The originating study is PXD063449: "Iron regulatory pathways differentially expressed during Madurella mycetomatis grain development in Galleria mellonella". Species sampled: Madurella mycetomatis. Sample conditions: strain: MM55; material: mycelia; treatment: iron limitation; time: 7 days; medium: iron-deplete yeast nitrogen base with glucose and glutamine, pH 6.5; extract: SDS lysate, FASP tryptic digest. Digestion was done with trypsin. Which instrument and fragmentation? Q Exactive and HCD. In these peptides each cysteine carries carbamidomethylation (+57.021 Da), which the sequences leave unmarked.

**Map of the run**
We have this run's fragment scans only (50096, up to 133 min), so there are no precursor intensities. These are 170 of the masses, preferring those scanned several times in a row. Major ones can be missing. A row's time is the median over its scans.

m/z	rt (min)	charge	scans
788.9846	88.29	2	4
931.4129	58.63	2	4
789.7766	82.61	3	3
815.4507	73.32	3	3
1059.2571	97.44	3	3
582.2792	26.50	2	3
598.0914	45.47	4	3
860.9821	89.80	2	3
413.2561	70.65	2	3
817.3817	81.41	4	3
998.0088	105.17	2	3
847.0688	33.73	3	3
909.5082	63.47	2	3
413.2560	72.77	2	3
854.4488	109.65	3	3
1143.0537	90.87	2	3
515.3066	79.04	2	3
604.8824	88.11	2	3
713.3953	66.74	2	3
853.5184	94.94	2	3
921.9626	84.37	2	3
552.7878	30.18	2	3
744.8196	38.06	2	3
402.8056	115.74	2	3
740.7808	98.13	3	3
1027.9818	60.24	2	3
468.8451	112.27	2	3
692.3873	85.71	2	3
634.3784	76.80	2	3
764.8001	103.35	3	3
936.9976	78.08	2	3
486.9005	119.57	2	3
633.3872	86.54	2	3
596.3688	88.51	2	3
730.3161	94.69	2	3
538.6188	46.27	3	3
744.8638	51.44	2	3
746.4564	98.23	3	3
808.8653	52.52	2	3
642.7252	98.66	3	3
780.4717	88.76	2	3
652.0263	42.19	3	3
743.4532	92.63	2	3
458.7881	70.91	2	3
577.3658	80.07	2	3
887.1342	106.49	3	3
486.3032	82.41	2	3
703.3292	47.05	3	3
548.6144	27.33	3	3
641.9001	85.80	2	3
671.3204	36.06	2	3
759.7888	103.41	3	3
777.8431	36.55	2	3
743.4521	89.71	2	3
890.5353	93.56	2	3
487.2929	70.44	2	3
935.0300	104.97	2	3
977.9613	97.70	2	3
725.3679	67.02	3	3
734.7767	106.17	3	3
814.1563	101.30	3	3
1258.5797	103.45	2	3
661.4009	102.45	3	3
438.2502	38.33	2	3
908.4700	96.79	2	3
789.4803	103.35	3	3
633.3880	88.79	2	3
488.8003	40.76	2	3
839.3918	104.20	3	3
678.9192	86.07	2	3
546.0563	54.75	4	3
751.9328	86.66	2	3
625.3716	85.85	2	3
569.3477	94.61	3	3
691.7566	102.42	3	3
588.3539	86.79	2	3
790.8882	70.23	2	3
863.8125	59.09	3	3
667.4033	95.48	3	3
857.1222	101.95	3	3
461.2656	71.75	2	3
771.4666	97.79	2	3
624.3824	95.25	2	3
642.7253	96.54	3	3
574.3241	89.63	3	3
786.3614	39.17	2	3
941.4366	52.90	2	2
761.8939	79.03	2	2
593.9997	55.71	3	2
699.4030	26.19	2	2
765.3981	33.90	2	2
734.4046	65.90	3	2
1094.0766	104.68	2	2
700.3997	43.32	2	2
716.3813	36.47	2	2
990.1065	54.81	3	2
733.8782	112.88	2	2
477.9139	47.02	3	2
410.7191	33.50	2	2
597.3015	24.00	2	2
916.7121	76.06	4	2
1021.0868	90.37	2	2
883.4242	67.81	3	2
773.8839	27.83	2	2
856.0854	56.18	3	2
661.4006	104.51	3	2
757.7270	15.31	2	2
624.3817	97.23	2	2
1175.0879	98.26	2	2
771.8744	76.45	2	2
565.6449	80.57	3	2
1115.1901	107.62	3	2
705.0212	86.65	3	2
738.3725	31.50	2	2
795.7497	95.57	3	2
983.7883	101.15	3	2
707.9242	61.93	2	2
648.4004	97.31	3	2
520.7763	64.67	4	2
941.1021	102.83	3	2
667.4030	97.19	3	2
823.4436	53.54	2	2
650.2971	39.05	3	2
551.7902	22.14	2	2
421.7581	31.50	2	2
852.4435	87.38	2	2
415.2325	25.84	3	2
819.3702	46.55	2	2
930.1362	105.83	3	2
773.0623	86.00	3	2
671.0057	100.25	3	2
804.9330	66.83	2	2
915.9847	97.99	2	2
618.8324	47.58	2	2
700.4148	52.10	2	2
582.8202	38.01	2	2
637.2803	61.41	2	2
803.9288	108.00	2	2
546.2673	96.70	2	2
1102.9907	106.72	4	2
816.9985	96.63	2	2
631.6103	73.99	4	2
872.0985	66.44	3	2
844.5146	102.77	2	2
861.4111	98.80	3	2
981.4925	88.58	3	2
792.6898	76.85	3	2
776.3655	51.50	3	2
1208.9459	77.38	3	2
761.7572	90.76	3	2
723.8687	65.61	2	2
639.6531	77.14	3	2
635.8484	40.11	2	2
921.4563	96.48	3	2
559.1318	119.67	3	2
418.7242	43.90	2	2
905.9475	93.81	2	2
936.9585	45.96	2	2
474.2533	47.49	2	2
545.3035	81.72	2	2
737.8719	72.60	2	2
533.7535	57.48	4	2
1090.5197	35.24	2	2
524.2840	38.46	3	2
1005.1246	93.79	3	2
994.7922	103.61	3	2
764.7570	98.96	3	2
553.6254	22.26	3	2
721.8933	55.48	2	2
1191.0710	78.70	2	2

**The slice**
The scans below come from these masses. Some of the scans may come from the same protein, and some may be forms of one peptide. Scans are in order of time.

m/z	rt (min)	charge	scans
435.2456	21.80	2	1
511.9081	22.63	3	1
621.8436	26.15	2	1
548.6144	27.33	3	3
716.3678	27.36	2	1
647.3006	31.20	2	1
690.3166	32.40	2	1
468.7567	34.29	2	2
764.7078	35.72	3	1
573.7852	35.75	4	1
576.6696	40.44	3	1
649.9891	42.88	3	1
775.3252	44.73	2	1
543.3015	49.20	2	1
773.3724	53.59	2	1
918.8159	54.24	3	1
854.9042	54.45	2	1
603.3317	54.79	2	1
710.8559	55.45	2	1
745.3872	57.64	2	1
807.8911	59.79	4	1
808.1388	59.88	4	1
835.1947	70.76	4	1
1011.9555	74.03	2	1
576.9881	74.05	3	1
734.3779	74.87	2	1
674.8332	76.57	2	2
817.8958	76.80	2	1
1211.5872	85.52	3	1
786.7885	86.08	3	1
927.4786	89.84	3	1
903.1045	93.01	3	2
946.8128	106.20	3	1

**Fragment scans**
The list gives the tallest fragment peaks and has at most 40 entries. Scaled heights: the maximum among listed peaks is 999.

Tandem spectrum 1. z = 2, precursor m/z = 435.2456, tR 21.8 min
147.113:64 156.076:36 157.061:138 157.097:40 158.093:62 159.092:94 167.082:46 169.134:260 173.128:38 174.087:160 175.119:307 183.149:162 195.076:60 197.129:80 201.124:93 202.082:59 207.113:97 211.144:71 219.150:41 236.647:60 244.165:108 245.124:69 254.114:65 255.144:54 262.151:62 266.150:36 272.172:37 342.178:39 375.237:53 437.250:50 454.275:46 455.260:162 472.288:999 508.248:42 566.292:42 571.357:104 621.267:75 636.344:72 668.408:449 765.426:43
Matched peaks: 158.09 (y1-17); 169.13 (internal PV-28); 173.13 (internal IS-28); 174.09 (a2); 175.12 (y1); 183.15 (internal PI-28); 197.13 (internal PV); 201.12 (internal IS); 202.08 (b2); 211.14 (internal PI); 236.65 (y4(2+)); 245.12 (y2-17); 262.15 (y2); 375.24 (y3); 454.28 (y4-18); 455.26 (y4-17); 472.29 (y4); 571.36 (y5); 668.41 (y6)
Rank 1: NSPVPISR
Confidence in the match: 99%
From: Acetyl-CoA carboxylase (MMYC01_204157, A0A175W6D6)

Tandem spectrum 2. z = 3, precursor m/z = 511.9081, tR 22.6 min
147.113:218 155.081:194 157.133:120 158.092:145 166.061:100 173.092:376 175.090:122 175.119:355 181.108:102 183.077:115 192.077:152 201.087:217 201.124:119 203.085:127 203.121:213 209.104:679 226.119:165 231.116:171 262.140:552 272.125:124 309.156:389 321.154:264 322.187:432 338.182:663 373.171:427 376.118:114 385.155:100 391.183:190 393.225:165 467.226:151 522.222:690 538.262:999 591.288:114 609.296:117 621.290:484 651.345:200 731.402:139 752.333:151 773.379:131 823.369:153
Matched peaks: 158.09 (y1-17); 173.09 (internal AE-28); 175.12 (y1); 181.11 (a2); 183.08 (internal AE-18); 201.09 (internal AE); 209.10 (b2); 321.15 (y2-17); 322.19 (b3); 338.18 (y2); 393.23 (b4); 467.23 (y3); 538.26 (y4); 591.29 (b6-18); 609.30 (b6); 651.35 (y5)
Rank 1: AHIASENCIAEYR
Confidence in the match: 99%
From: Acetyl-CoA carboxylase (MMYC01_204157, A0A175W6D6)

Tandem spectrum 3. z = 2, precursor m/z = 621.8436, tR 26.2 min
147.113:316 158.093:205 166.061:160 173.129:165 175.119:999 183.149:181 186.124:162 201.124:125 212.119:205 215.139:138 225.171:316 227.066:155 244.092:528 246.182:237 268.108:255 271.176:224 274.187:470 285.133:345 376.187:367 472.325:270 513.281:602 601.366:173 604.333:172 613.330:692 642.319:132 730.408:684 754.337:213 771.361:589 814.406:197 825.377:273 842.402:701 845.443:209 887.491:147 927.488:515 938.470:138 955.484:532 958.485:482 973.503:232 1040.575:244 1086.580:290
Matched peaks: 158.09 (y1-17); 175.12 (y1); 244.09 (internal QD); 271.18 (y2-17); 472.33 (y4); 513.28 (b4); 601.37 (y5); 613.33 (precursor-17(2+)); 642.32 (b5); 730.41 (y6); 754.34 (b6-17); 771.36 (b6); 814.41 (a7); 825.38 (b7-17); 842.40 (b7); 845.44 (y7); 927.49 (a8); 938.47 (b8-17); 955.48 (b8); 973.50 (y8); 1086.58 (y9)
Rank 1: RLQDEEAILR
Confidence in the match: 99%
From: Acetyl-CoA carboxylase (MMYC01_204157, A0A175W6D6)

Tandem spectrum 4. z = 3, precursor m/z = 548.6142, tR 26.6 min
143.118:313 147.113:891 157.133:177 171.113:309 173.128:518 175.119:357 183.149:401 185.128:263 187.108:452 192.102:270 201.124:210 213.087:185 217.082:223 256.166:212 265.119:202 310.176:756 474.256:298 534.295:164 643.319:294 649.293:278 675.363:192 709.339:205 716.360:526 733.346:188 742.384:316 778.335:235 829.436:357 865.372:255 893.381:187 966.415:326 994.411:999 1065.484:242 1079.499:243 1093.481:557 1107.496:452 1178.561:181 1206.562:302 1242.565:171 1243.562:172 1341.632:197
Matched peaks: 147.11 (y1); 310.18 (y2); 534.30 (y4-18)
Rank 1: KVTDESRFEELYK
Confidence in the match: 60%
Next best: other (confidence 40%)
From: Acetyl-CoA carboxylase (MMYC01_204157, A0A175W6D6), if the peptide is right

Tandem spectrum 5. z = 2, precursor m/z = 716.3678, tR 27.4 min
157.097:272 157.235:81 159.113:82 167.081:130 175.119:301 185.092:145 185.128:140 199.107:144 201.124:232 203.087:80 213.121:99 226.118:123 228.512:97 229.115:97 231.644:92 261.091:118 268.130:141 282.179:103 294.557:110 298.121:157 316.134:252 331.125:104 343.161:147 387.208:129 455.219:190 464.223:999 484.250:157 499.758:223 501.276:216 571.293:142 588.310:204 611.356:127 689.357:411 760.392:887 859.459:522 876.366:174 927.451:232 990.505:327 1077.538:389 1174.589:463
Matched peaks: 157.10 (b2); 167.08 (internal PS-18); 175.12 (y1); 185.09 (internal PS); 199.11 (internal TP); 201.12 (internal VT); 226.12 (internal PQ); 298.12 (internal PSM-18); 316.13 (internal PSM); 484.25 (y4-17); 501.28 (y4); 588.31 (y5); 689.36 (y6); 760.39 (y7); 859.46 (y8); 990.51 (y9); 1077.54 (y10); 1174.59 (y11)
Rank 1: GVTPSMVATSPQTR
Confidence in the match: 99%
From: Acetyl-CoA carboxylase (MMYC01_204157, A0A175W6D6)

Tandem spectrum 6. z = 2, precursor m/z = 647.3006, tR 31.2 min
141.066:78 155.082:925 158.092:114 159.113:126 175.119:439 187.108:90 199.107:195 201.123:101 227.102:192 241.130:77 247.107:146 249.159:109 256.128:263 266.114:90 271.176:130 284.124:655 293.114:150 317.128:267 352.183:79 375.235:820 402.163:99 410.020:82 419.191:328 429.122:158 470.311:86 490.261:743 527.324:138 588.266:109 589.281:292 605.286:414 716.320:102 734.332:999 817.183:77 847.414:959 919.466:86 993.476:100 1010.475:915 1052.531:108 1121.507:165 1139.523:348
Matched peaks: 155.08 (b2); 158.09 (y1-17); 175.12 (y1); 199.11 (internal PE-28); 201.12 (internal SI); 227.10 (internal PE); 256.13 (a3); 266.11 (b3-18); 271.18 (y2-17); 284.12 (b3); 293.11 (internal EY); 375.24 (y3); 490.26 (y4); 588.27 (y5-17); 605.29 (y5); 716.32 (y6-18); 734.33 (y6); 847.41 (y7); 1010.48 (y8); 1121.51 (y9-18); 1139.52 (y9)
Rank 1: GPEYIEDDSIR
Confidence in the match: 99%
From: Acetyl-CoA carboxylase (MMYC01_204157, A0A175W6D6)

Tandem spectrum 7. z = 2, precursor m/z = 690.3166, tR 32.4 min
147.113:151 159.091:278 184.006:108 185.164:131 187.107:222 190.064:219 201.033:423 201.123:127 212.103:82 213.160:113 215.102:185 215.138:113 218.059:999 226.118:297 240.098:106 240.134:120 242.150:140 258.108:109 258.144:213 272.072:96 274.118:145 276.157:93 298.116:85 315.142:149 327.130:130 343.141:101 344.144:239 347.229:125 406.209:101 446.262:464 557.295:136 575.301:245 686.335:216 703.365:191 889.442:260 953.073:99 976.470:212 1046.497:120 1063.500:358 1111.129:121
Matched peaks: 147.11 (y1); 159.09 (immonium W); 187.11 (internal VS); 190.06 (a2); 218.06 (b2); 240.10 (internal QE-18); 258.11 (internal QE); 258.14 (y2-18); 274.12 (internal SW); 276.16 (y2); 446.26 (y4); 557.30 (y5-18); 575.30 (y5); 686.34 (y6-17); 703.37 (y6); 889.44 (y7); 976.47 (y8); 1046.50 (y9-17); 1063.50 (y9)
Rank 1: GCVSSWQEGLEK
Confidence in the match: 99%
From: Acetyl-CoA carboxylase (MMYC01_204157, A0A175W6D6)

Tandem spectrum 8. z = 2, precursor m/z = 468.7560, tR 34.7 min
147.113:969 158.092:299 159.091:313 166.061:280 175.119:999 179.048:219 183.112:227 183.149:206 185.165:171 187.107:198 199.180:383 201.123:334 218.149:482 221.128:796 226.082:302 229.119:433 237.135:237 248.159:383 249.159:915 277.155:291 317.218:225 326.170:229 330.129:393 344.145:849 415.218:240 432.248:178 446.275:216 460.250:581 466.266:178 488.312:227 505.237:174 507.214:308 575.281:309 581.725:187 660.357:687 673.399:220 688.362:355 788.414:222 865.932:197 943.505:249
Matched peaks: 147.11 (y1); 201.12 (y2-17); 218.15 (y2); 249.16 (a2); 277.16 (b2); 317.22 (y3); 330.13 (internal DDV); 344.15 (internal LDD); 415.22 (y4-17); 432.25 (y4); 660.36 (y6)
Rank 1: LYLDDVAK
Confidence in the match: 99%
From: Acetyl-CoA carboxylase (MMYC01_204157, A0A175W6D6)

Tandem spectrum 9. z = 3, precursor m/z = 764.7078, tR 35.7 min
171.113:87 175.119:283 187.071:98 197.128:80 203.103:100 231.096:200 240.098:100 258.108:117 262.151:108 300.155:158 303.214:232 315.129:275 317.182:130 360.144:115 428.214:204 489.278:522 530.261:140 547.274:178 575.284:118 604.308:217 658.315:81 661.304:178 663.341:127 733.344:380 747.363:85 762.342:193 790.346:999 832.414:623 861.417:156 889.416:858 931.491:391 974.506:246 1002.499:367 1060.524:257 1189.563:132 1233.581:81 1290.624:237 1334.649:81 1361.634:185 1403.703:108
Matched peaks: 175.12 (y1); 187.07 (internal GE); 203.10 (internal TE-28); 231.10 (internal TE); 303.21 (y2); 489.28 (y4); 604.31 (y5); 661.30 (b5); 733.34 (y6); 790.35 (b6); 832.41 (y7); 861.42 (a7); 889.42 (b7); 931.49 (y8); 974.51 (a8); 1002.50 (b8); 1060.52 (y9); 1189.56 (y10); 1290.62 (y11); 1361.63 (b11); 1403.70 (y12)
Rank 1: NRFENEVITEEVVEDGEKR
Confidence in the match: 99%
From: Acetyl-CoA carboxylase (MMYC01_204157, A0A175W6D6)

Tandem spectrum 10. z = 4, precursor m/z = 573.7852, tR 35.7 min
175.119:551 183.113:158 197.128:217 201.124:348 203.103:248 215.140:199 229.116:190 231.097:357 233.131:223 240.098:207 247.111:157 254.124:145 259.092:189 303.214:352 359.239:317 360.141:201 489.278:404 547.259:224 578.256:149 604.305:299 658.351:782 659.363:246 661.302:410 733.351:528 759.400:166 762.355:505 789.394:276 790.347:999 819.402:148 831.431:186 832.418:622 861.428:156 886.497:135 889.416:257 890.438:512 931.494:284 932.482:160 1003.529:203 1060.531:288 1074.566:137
Same neutral mass as scan 9, in a different charge state and at about the same time. Recurring here: scan 9's y1, y2, y4, y5, y6, y7, y8 and y9.
Matched peaks: 175.12 (y1); 197.13 (internal IT-18); 201.12 (internal EV-28); 203.10 (internal TE-28); 215.14 (internal IT); 229.12 (internal EV); 231.10 (internal TE); 254.12 (b2-17); 259.09 (internal EE); 303.21 (y2); 360.14 (internal TEE); 489.28 (y4); 547.26 (b4); 604.31 (y5); 661.30 (b5); 733.35 (y6); 762.36 (a6); 790.35 (b6); 832.42 (y7); 861.43 (a7); 889.42 (b7); 931.49 (y8); 1060.53 (y9)
Rank 1: NRFENEVITEEVVEDGEKR
Confidence in the match: 99%
From: Acetyl-CoA carboxylase (MMYC01_204157, A0A175W6D6)

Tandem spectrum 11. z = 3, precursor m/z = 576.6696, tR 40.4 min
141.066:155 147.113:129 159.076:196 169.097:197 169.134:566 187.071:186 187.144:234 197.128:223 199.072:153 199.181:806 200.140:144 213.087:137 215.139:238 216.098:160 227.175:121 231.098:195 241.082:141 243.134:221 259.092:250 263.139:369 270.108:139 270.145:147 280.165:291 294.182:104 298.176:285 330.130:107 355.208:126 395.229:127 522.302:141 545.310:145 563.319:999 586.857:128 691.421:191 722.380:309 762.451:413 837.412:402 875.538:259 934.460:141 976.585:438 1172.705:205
Matched peaks: 147.11 (y1); 169.10 (internal AP); 169.13 (internal PV-28); 187.14 (internal TI-28); 197.13 (internal PV); 199.18 (a2); 200.14 (internal AK); 215.14 (internal TI); 227.18 (b2); 231.10 (internal EE-28); 241.08 (internal EE-18); 243.13 (internal IE); 259.09 (internal EE); 270.15 (internal PAT); 280.17 (internal PVT-18); 294.18 (y2); 298.18 (internal PVT); 330.13 (internal EEA); 395.23 (y3); 545.31 (y5-18); 563.32 (y5); 586.86 (y11(2+)); 691.42 (y6); 762.45 (y7); 875.54 (y8); 976.59 (y9); 1172.71 (y11)
Rank 1: IIEEAPVTIAKPATFK
Confidence in the match: 99%
From: Acetyl-CoA carboxylase (MMYC01_204157, A0A175W6D6)

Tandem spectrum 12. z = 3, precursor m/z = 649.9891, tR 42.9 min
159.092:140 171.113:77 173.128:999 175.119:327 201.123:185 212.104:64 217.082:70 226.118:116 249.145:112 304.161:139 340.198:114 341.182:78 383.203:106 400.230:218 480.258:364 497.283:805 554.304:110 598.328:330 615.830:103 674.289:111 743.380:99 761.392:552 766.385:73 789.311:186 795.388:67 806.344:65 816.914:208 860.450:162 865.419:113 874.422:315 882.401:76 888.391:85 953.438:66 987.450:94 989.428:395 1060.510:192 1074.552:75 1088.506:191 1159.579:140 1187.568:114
Matched peaks: 159.09 (immonium W); 173.13 (a2); 175.12 (y1); 201.12 (b2); 217.08 (internal DT); 226.12 (internal PQ); 249.15 (y4(2+)); 383.20 (y3-17); 400.23 (y3); 480.26 (y4-17); 497.28 (y4); 598.33 (y5); 615.83 (y10(2+)); 743.38 (y6-18); 761.39 (y6); 766.39 (y12(2+)); 816.91 (y13(2+)); 860.45 (y7); 865.42 (y14-18(2+)); 989.43 (b8); 1060.51 (a9); 1074.55 (y9); 1088.51 (b9); 1159.58 (a10); 1187.57 (b10)
Rank 1: SIDTWDRDVVYTPPQR
Confidence in the match: 99%
From: Acetyl-CoA carboxylase (MMYC01_204157, A0A175W6D6)

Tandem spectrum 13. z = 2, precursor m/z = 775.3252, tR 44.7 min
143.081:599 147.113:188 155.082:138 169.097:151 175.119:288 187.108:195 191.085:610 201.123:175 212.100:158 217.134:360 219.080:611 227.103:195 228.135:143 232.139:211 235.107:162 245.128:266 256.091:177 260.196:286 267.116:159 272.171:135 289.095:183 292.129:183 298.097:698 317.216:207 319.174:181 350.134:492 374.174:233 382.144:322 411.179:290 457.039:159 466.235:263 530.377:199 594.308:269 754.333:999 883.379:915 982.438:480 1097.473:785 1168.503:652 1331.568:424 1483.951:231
Matched peaks: 175.12 (y1); 191.09 (a2); 219.08 (b2); 232.14 (y2); 235.11 (internal YA); 289.10 (internal CQ); 292.13 (internal FSG); 319.17 (y3); 350.13 (internal YAD); 382.14 (b3); 466.24 (y4); 594.31 (y5); 754.33 (y6); 883.38 (y7); 982.44 (y8); 1097.47 (y9); 1168.50 (y10); 1331.57 (y11)
Rank 1: SMYADVECQFSGR
Confidence in the match: 99%
From: Acetyl-CoA carboxylase (MMYC01_204157, A0A175W6D6)

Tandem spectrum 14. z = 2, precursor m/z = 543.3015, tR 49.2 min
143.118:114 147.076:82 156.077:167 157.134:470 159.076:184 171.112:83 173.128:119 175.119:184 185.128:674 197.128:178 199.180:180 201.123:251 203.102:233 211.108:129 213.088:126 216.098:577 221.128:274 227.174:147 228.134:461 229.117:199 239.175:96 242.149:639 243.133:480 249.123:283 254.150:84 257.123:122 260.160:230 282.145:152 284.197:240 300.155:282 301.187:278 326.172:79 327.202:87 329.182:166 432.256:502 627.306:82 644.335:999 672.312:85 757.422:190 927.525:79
Matched peaks: 159.08 (b2); 175.12 (y1); 216.10 (b3); 242.15 (internal AGL); 284.20 (internal GLI); 301.19 (a4); 326.17 (internal IPD); 329.18 (b4); 432.26 (y4); 627.31 (y6-17); 644.34 (y6); 757.42 (y7); 927.53 (y9)
Rank 1: SAGLIPDLSGR
Confidence in the match: 99%
From: Acetyl-CoA carboxylase (MMYC01_204157, A0A175W6D6)

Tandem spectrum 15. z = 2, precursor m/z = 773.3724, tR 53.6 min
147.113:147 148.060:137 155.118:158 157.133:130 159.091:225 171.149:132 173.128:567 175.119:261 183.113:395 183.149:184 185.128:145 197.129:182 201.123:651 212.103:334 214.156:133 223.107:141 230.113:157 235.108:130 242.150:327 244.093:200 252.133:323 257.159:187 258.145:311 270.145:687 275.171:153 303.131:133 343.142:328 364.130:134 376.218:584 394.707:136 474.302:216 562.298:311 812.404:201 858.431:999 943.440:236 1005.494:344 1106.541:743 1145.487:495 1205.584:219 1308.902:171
Matched peaks: 147.11 (y1); 159.09 (immonium W); 173.13 (a2); 183.11 (b2-18); 201.12 (b2); 212.10 (internal TQ-18); 230.11 (internal TQ); 257.16 (y2-18); 258.15 (y2-17); 270.15 (b3-18); 275.17 (y2); 376.22 (y3); 562.30 (y4); 943.44 (y7); 1145.49 (y9)
Rank 1: ISSISDMSYWTQK
Confidence in the match: 90%
From: Acetyl-CoA carboxylase (MMYC01_204157, A0A175W6D6)

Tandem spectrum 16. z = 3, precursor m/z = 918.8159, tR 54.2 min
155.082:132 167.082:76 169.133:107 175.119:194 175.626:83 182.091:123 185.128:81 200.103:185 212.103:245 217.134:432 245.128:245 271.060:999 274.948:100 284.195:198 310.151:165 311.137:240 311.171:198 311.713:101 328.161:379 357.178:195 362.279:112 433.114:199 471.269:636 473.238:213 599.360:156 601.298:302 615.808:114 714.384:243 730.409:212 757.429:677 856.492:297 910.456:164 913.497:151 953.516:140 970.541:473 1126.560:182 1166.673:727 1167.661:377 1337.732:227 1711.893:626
Matched peaks: 175.12 (y1); 182.09 (b2-18); 200.10 (b2); 212.10 (internal PN); 217.13 (internal PF-28); 245.13 (internal PF); 310.15 (b3-18); 311.14 (b3-17); 311.17 (internal NPV); 328.16 (b3); 357.18 (internal LDQ); 471.27 (y4); 473.24 (internal PFLD); 599.36 (y5); 601.30 (internal PFLDQ); 714.38 (internal PFLDQL); 757.43 (y7); 856.49 (y8); 910.46 (b8-18); 953.52 (y9-17); 970.54 (y9); 1166.67 (y11); 1337.73 (y13); 1711.89 (y16)
Rank 1: QAQPFLDQLPNYGNPVNVGTKPAQR selected as M+2
Confidence in the match: 90%
From: Acetyl-CoA carboxylase (MMYC01_204157, A0A175W6D6)

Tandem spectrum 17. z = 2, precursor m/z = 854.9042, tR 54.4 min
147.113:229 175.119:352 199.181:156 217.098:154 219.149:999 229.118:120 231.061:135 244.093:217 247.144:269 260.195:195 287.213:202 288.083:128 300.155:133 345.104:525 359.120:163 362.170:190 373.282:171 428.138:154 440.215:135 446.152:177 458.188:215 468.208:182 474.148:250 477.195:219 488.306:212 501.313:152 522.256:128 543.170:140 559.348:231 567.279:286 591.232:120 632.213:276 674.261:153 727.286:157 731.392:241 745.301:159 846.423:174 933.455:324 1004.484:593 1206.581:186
Matched peaks: 147.11 (y1); 219.15 (a2); 229.12 (internal DL); 231.06 (internal DD); 244.09 (internal GDA); 247.14 (b2); 260.20 (y2); 288.08 (internal DGD); 300.16 (internal ADL); 345.10 (internal DDN); 359.12 (internal DGDA); 362.17 (b3); 373.28 (y3); 458.19 (internal DDNI); 477.20 (b4); 488.31 (y4); 559.35 (y5); 591.23 (b5); 731.39 (y7); 846.42 (y8); 933.46 (y9); 1004.48 (y10)
Rank 1: FVDDNIASDGDADLLK selected as M+1
Confidence in the match: 85%
Next best: other (confidence 15%)
From: Acetyl-CoA carboxylase (MMYC01_204157, A0A175W6D6)

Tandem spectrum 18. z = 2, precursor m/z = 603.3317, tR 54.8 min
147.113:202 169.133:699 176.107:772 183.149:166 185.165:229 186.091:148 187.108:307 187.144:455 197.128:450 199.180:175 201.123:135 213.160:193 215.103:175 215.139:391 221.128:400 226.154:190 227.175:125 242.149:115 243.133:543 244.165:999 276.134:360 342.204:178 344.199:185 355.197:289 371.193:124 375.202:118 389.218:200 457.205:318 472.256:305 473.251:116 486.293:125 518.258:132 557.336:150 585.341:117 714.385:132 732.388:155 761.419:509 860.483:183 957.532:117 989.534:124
Matched peaks: 147.11 (y1); 221.13 (a2); 226.15 (y2-18); 244.17 (y2); 344.20 (internal PVF); 355.20 (y3-18); 371.19 (internal QLE); 375.20 (internal VFQ); 389.22 (internal FQL); 472.26 (internal PVFQ); 486.29 (y4); 518.26 (internal FQLE); 585.34 (internal PVFQL); 714.39 (internal PVFQLE); 761.42 (y6); 860.48 (y7); 957.53 (y8)
Rank 1: FTPVFQLEPK
Confidence in the match: 99%
From: Acetyl-CoA carboxylase (MMYC01_204157, A0A175W6D6)

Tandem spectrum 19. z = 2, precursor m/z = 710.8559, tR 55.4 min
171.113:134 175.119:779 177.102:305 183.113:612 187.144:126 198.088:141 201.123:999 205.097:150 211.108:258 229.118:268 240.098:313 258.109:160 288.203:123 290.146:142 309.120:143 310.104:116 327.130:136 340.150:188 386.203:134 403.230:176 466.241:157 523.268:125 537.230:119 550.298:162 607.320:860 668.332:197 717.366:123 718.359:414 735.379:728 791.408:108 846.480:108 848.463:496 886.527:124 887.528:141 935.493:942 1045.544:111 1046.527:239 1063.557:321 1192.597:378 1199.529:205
Matched peaks: 175.12 (y1); 177.10 (internal GF-28); 201.12 (a2); 205.10 (internal GF); 211.11 (b2-18); 229.12 (b2); 240.10 (internal EQ-18); 258.11 (internal EQ); 290.15 (y2); 340.15 (b3-18); 386.20 (y3-17); 403.23 (y3); 550.30 (y4); 607.32 (y5); 668.33 (b6-18); 717.37 (y6-18); 718.36 (y6-17); 735.38 (y6); 848.46 (y7); 935.49 (y8); 1045.54 (y9-18); 1046.53 (y9-17); 1063.56 (y9); 1192.60 (y10)
Rank 1: EVEQSLQGFLDR
Confidence in the match: 99%
From: Acetyl-CoA carboxylase (MMYC01_204157, A0A175W6D6)

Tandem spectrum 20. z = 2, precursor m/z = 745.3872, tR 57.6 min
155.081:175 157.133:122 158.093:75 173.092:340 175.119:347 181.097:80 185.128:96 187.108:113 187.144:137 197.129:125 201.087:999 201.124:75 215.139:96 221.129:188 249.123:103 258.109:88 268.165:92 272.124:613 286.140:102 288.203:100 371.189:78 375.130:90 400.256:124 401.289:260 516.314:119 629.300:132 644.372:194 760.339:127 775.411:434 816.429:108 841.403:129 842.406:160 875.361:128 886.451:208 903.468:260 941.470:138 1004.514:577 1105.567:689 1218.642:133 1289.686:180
Matched peaks: 157.13 (internal AL-28); 158.09 (y1-17); 173.09 (a2); 175.12 (y1); 185.13 (internal AL); 187.14 (internal LT-28); 197.13 (internal LT-18); 201.09 (b2); 215.14 (internal LT); 272.12 (b3); 288.20 (y2); 375.13 (internal MQD); 401.29 (y3); 516.31 (y4); 644.37 (y5); 775.41 (y6); 886.45 (y7-17); 903.47 (y7); 1004.51 (y8); 1105.57 (y9); 1218.64 (y10); 1289.69 (y11)
Rank 1: AEALTTQMQDLIR
Confidence in the match: 99%
From: Acetyl-CoA carboxylase (MMYC01_204157, A0A175W6D6)

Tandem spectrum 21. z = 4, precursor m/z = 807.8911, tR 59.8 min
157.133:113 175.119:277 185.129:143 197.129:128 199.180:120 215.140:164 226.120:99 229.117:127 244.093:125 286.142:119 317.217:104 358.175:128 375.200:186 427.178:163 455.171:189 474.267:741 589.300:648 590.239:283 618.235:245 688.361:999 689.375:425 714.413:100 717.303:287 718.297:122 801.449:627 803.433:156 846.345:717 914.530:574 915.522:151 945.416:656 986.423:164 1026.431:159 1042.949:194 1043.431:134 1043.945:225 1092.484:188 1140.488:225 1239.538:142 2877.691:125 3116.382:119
Matched peaks: 175.12 (y1); 197.13 (internal VP); 229.12 (internal VE); 286.14 (internal DVA); 358.18 (y3-17); 375.20 (y3); 427.18 (a4); 455.17 (b4); 474.27 (y4); 589.30 (y5); 590.24 (a5); 618.24 (b5); 688.36 (y6); 717.30 (b6); 801.45 (y7); 846.35 (b7); 914.53 (y8); 945.42 (b8); 1042.95 (b19(2+)); 1092.48 (b20(2+)); 1239.54 (b12-18)
Rank 1: MADHYVEVPGGTNNHNYANVELIVDVAER selected as M+2
Confidence in the match: 98%
From: Acetyl-CoA carboxylase (MMYC01_204157, A0A175W6D6)

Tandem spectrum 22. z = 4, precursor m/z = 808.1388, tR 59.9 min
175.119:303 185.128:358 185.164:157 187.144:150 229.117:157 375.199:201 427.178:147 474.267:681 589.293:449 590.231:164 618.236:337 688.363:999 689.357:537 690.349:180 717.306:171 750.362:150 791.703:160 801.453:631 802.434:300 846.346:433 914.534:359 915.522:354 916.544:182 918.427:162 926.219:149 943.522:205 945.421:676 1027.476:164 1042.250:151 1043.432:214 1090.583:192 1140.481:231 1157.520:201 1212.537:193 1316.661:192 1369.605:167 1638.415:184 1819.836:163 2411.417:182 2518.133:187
Matched peaks: 175.12 (y1); 229.12 (internal VE); 375.20 (y3); 474.27 (y4); 589.29 (y5); 618.24 (b5); 688.36 (y6); 717.31 (b6); 801.45 (y7); 846.35 (b7); 914.53 (y8); 918.43 (b25(3+)); 945.42 (b8)
Rank 1: MADHYVEVPGGTNNHNYANVELIVDVAER selected as M+3
Confidence in the match: 75%
Next best: other (confidence 25%)
From: Acetyl-CoA carboxylase (MMYC01_204157, A0A175W6D6), if the peptide is right

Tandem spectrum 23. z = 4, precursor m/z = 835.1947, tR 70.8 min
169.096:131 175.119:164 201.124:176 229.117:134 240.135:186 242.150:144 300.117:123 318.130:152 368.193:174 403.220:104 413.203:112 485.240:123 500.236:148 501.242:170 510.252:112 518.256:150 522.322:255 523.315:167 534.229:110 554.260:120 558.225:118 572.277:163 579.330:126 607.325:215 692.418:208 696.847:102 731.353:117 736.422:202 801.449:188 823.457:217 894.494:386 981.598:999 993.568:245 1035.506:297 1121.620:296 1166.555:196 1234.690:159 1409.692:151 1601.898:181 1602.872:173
Matched peaks: 169.10 (internal PA); 175.12 (y1); 201.12 (internal VE-28); 229.12 (internal VE); 240.14 (internal PAA); 242.15 (b2); 368.19 (internal PAAQ); 403.22 (b7(2+)); 518.26 (b9(2+)); 522.32 (y4); 607.33 (b5); 692.42 (y6); 801.45 (y15(2+)); 823.46 (y7); 894.49 (y8); 993.57 (y9); 1035.51 (b9); 1121.62 (y10); 1166.56 (b10); 1234.69 (y11); 1409.69 (b13); 1601.90 (y15)
Rank 1: LQVEHPTTEMVSGVNLPAAQLQVAMGLPLHR selected as M+1
Confidence in the match: 98%
From: Acetyl-CoA carboxylase (MMYC01_204157, A0A175W6D6)

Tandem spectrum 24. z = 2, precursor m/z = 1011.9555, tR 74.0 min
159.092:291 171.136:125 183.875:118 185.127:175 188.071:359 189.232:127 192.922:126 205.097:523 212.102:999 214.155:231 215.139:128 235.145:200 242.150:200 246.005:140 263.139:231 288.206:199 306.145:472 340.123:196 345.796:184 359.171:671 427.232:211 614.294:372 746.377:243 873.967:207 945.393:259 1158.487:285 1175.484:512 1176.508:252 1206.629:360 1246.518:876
Matched peaks: 159.09 (immonium W); 185.13 (b2); 205.10 (y1); 306.15 (y2); 340.12 (internal HSD); 359.17 (internal PNF); 614.29 (b5); 945.39 (b8); 1175.48 (b10); 1246.52 (b11)
Rank 1: AIEYHSDETEAPNFLTW
Confidence in the match: 90%
From: Acetyl-CoA carboxylase (MMYC01_204157, A0A175W6D6)

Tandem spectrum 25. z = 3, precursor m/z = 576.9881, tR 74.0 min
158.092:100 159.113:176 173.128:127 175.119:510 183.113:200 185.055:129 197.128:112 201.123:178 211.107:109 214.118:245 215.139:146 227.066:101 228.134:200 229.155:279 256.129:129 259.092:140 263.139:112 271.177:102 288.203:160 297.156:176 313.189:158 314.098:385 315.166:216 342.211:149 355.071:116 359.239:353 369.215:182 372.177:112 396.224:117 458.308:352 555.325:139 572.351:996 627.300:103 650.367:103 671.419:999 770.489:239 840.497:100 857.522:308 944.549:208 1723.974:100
Matched peaks: 158.09 (y1-17); 173.13 (internal LS-28); 175.12 (y1); 183.11 (internal LS-18); 201.12 (internal LS); 211.11 (b2-17); 214.12 (internal VN); 228.13 (b2); 259.09 (internal EE); 271.18 (y2-17); 288.20 (y2); 297.16 (b3-18); 313.19 (internal VVN); 315.17 (b3); 342.21 (y3-17); 359.24 (y3); 372.18 (internal EEL); 396.22 (b4-18); 458.31 (y4); 555.33 (y5-17); 572.35 (y5); 671.42 (y6); 770.49 (y7); 840.50 (y8-17); 857.52 (y8); 944.55 (y9)
Rank 1: LNSVEELSSVVNVAIR
Confidence in the match: 99%
From: Acetyl-CoA carboxylase (MMYC01_204157, A0A175W6D6)

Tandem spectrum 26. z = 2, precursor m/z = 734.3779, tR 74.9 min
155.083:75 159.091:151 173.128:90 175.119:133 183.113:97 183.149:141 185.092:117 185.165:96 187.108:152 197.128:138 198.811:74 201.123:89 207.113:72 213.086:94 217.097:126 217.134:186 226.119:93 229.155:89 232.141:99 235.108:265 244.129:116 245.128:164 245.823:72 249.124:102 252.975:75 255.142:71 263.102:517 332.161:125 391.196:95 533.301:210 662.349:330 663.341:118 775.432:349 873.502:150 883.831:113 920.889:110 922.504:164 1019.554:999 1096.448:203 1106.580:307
Matched peaks: 173.13 (internal SL-28); 175.12 (y1); 183.11 (internal SL-18); 185.09 (internal SP); 187.11 (internal VS); 201.12 (internal SL); 217.13 (internal PF-28); 232.14 (y2); 235.11 (a2); 245.13 (internal PF); 263.10 (b2); 332.16 (internal SPF); 533.30 (y5); 662.35 (y6); 775.43 (y7); 922.50 (y8); 1019.55 (y9); 1106.58 (y10)
Rank 1: FDVSPFLETSLGR
Confidence in the match: 99%
From: Nucleolar pre-ribosomal-associated protein 1 (MMYC01_205918, A0A175W4J7)

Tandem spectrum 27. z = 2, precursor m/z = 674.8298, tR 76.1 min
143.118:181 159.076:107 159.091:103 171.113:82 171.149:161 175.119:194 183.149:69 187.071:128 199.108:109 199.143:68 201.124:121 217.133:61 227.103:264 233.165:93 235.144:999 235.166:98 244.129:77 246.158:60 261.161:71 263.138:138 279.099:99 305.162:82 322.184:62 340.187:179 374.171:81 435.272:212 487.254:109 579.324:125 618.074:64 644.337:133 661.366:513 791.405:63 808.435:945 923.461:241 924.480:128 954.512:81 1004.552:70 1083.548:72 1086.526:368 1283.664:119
Matched peaks: 175.12 (y1); 199.11 (internal PE-28); 227.10 (internal PE); 233.17 (internal LF-28); 235.14 (a2); 261.16 (internal LF); 263.14 (b2); 279.10 (internal YD); 305.16 (y2-17); 322.18 (y2); 340.19 (internal PEL); 374.17 (internal FPE); 435.27 (y3); 487.25 (internal FPEL); 644.34 (y5-17); 661.37 (y5); 791.41 (y6-17); 808.44 (y6); 923.46 (y7); 1086.53 (y8)
Rank 1: YVYDFPELFR
Confidence in the match: 99%
From: Acetyl-CoA carboxylase (MMYC01_204157, A0A175W6D6)

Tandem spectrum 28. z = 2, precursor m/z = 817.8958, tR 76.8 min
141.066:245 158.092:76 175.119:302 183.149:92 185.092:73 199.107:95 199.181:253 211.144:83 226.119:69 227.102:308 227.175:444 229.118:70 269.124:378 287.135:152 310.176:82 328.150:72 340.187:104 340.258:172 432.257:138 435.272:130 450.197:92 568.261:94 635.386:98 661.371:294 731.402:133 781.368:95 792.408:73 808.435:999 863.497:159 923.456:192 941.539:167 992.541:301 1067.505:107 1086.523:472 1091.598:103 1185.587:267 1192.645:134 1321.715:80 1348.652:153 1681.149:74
Against scan 27, this peptide measures about 286.13 Da heavier. Shared peaks include that scan's y1, y3, y5, y6, y7 and y8.
Matched peaks: 141.07 (b2-18); 158.09 (y1-17); 175.12 (y1); 199.11 (internal PE-28); 227.10 (internal PE); 269.12 (b3-18); 287.14 (b3); 340.19 (internal PEL); 435.27 (y3); 450.20 (b4); 661.37 (y5); 808.44 (y6); 923.46 (y7); 1086.52 (y8); 1185.59 (y9); 1348.65 (y10)
Rank 1: GTQYVYDFPELFR
Confidence in the match: 99%
From: Acetyl-CoA carboxylase (MMYC01_204157, A0A175W6D6)

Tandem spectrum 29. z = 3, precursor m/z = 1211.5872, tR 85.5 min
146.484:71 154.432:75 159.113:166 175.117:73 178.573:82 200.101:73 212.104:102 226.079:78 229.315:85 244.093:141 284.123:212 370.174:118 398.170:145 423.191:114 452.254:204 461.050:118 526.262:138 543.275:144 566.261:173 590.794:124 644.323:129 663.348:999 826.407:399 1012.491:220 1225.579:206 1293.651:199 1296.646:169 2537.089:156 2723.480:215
Matched peaks: 159.11 (a2); 212.10 (internal NP); 244.09 (internal EN); 284.12 (internal PAD); 370.17 (internal PNSA); 398.17 (internal DPAN); 452.25 (y4); 543.28 (b5); 566.26 (internal PADPAN); 644.32 (b6); 663.35 (y6); 826.41 (y7); 1012.49 (y8); 1225.58 (y11); 1296.65 (y12)
Rank 1: SVENITPADPANPDSIEQLTNEAGGVWYPNSAFK selected as M+1
Confidence in the match: 55%
Next best: other (confidence 45%)
From: Acetyl-CoA carboxylase (MMYC01_204157, A0A175W6D6), if the peptide is right

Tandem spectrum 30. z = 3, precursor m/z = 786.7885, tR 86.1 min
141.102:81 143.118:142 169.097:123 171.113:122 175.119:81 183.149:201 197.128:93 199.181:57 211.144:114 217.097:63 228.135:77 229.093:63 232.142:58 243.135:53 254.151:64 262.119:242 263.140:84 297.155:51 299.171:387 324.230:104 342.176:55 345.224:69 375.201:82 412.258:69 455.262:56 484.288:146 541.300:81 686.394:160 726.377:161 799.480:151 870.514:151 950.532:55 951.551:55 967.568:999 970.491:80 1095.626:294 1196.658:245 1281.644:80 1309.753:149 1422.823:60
Matched peaks: 141.10 (internal AP-28); 143.12 (a2); 169.10 (internal AP); 171.11 (b2); 175.12 (y1); 183.15 (internal PI-28); 211.14 (internal PI); 228.14 (internal VQ); 229.09 (internal NN); 232.14 (y2); 243.14 (internal IE); 297.16 (internal GAPA); 299.17 (b3); 324.23 (internal PII); 342.18 (internal LNN); 345.22 (y3); 412.26 (b4); 455.26 (internal LNNL); 484.29 (y9(2+)); 541.30 (b5); 686.39 (y6); 726.38 (b7); 799.48 (y7); 870.51 (y8); 950.53 (y9-17); 967.57 (y9); 1095.63 (y11); 1309.75 (y13)
Rank 1: AVQIEGQPIILTGAPALNNLLGR
Confidence in the match: 99%
From: Acetyl-CoA carboxylase (MMYC01_204157, A0A175W6D6)

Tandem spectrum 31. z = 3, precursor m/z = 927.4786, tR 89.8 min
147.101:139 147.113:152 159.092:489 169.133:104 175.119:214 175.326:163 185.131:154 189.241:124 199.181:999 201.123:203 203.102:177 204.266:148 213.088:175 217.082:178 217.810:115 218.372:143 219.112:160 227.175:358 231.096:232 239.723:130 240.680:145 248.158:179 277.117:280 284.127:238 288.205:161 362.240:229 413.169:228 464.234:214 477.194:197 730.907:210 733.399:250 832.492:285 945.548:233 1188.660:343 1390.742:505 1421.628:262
Matched peaks: 147.11 (y1); 159.09 (immonium W); 199.18 (a2); 201.12 (internal IS); 203.10 (internal TT); 213.09 (internal ET-18); 219.11 (internal AF); 227.18 (b2); 231.10 (internal ET); 277.12 (internal FE); 362.24 (y3); 477.19 (internal EAFE); 945.55 (y8); 1188.66 (y10); 1390.74 (y12)
Rank 1: LLETEAFEENTITTGWLDELISKK
Confidence in the match: 90%
From: Acetyl-CoA carboxylase (MMYC01_204157, A0A175W6D6)

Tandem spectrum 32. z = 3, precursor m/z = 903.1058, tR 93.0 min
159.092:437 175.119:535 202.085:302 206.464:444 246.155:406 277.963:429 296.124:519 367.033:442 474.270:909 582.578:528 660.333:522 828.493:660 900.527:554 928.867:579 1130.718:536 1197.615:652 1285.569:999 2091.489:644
Matched peaks: 159.09 (immonium W); 175.12 (y1); 202.09 (b3); 246.16 (y2); 474.27 (y4); 660.33 (y6); 1285.57 (y11)
Rank 1: GGSWVVVDPTINPVAMEMYADVEAR selected as M+1
Confidence in the match: 90%
From: Acetyl-CoA carboxylase (MMYC01_204157, A0A175W6D6)

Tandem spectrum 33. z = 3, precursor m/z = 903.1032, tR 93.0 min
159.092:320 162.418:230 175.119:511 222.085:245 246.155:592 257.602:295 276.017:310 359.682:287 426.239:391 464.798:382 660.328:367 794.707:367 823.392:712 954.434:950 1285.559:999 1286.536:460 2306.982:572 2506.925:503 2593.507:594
Matched peaks: 159.09 (immonium W); 175.12 (y1); 246.16 (y2); 660.33 (y6); 823.39 (y7); 954.43 (y8); 1285.56 (y11)
Rank 1: GGSWVVVDPTINPVAMEMYADVEAR selected as M+1
Confidence in the match: 90%
From: Acetyl-CoA carboxylase (MMYC01_204157, A0A175W6D6)

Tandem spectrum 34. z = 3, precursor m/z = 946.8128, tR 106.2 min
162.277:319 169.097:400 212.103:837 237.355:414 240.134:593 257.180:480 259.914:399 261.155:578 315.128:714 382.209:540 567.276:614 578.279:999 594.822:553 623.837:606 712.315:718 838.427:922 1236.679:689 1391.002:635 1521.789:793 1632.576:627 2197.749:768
Matched peaks: 261.16 (y2); 578.28 (y4); 838.43 (b8)
Rank 1: EVDPNVAIPAAELDDLGLESIVWMNK
Confidence in the match: 50%
Next best: other (confidence 50%)
From: Nucleolar pre-ribosomal-associated protein 1 (MMYC01_205918, A0A175W4J7), if the peptide is right

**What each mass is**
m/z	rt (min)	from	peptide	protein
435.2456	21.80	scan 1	NSPVPISR	Acetyl-CoA carboxylase (A0A175W6D6)
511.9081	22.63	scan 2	AHIASENCIAEYR	Acetyl-CoA carboxylase (A0A175W6D6)
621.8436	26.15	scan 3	RLQDEEAILR	Acetyl-CoA carboxylase (A0A175W6D6)
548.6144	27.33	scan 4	KVTDESRFEELYK (uncertain)	Acetyl-CoA carboxylase (A0A175W6D6), if the peptide is right
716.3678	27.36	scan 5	GVTPSMVATSPQTR	Acetyl-CoA carboxylase (A0A175W6D6)
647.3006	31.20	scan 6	GPEYIEDDSIR	Acetyl-CoA carboxylase (A0A175W6D6)
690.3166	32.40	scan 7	GCVSSWQEGLEK	Acetyl-CoA carboxylase (A0A175W6D6)
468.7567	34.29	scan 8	LYLDDVAK	Acetyl-CoA carboxylase (A0A175W6D6)
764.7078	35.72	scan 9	NRFENEVITEEVVEDGEKR	Acetyl-CoA carboxylase (A0A175W6D6)
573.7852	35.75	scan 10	NRFENEVITEEVVEDGEKR	Acetyl-CoA carboxylase (A0A175W6D6)
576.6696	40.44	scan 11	IIEEAPVTIAKPATFK	Acetyl-CoA carboxylase (A0A175W6D6)
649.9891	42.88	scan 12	SIDTWDRDVVYTPPQR	Acetyl-CoA carboxylase (A0A175W6D6)
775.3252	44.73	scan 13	SMYADVECQFSGR	Acetyl-CoA carboxylase (A0A175W6D6)
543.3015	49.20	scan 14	SAGLIPDLSGR	Acetyl-CoA carboxylase (A0A175W6D6)
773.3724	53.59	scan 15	ISSISDMSYWTQK	Acetyl-CoA carboxylase (A0A175W6D6)
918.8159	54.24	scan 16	QAQPFLDQLPNYGNPVNVGTKPAQR selected as M+2	Acetyl-CoA carboxylase (A0A175W6D6)
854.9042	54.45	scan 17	FVDDNIASDGDADLLK selected as M+1	Acetyl-CoA carboxylase (A0A175W6D6)
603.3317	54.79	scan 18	FTPVFQLEPK	Acetyl-CoA carboxylase (A0A175W6D6)
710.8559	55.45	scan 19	EVEQSLQGFLDR	Acetyl-CoA carboxylase (A0A175W6D6)
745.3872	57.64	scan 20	AEALTTQMQDLIR	Acetyl-CoA carboxylase (A0A175W6D6)
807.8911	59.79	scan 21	MADHYVEVPGGTNNHNYANVELIVDVAER selected as M+2	Acetyl-CoA carboxylase (A0A175W6D6)
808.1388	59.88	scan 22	MADHYVEVPGGTNNHNYANVELIVDVAER selected as M+3 (uncertain)	Acetyl-CoA carboxylase (A0A175W6D6), if the peptide is right
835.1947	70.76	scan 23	LQVEHPTTEMVSGVNLPAAQLQVAMGLPLHR selected as M+1	Acetyl-CoA carboxylase (A0A175W6D6)
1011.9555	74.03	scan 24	AIEYHSDETEAPNFLTW	Acetyl-CoA carboxylase (A0A175W6D6)
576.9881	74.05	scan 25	LNSVEELSSVVNVAIR	Acetyl-CoA carboxylase (A0A175W6D6)
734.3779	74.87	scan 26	FDVSPFLETSLGR	Nucleolar pre-ribosomal-associated protein 1 (A0A175W4J7)
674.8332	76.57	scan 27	YVYDFPELFR	Acetyl-CoA carboxylase (A0A175W6D6)
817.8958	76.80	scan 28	GTQYVYDFPELFR	Acetyl-CoA carboxylase (A0A175W6D6)
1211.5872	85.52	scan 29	SVENITPADPANPDSIEQLTNEAGGVWYPNSAFK selected as M+1 (uncertain)	Acetyl-CoA carboxylase (A0A175W6D6), if the peptide is right
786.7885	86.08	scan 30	AVQIEGQPIILTGAPALNNLLGR	Acetyl-CoA carboxylase (A0A175W6D6)
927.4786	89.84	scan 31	LLETEAFEENTITTGWLDELISKK	Acetyl-CoA carboxylase (A0A175W6D6)
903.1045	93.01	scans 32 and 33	GGSWVVVDPTINPVAMEMYADVEAR selected as M+1	Acetyl-CoA carboxylase (A0A175W6D6)
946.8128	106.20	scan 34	EVDPNVAIPAAELDDLGLESIVWMNK (uncertain)	Nucleolar pre-ribosomal-associated protein 1 (A0A175W4J7), if the peptide is right

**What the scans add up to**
- Scans 1, 2, 3, 5, 6, 7, 8, 9, 10, 11, 12, 13, 14, 15, 16, 17, 18, 19, 20, 21, 23, 24, 25, 27, 28, 30, 31, 32 and 33: 27 peptides of Acetyl-CoA carboxylase (MMYC01_204157, A0A175W6D6). These scans cover residues 115-143, 232-243, 330-345, 386-416, 548-571, 591-603, 779-803, 890-905, 935-957, 1121-1137, 1172-1184, 1225-1235, 1244-1259, 1311-1321, 1421-1442, 1539-1551, 1698-1724, 1783-1805, 1852-1875, 2034-2058, 2186-2199 and 2242-2254 of its 2292 residues. Scans 4, 22 and 29 may belong here too.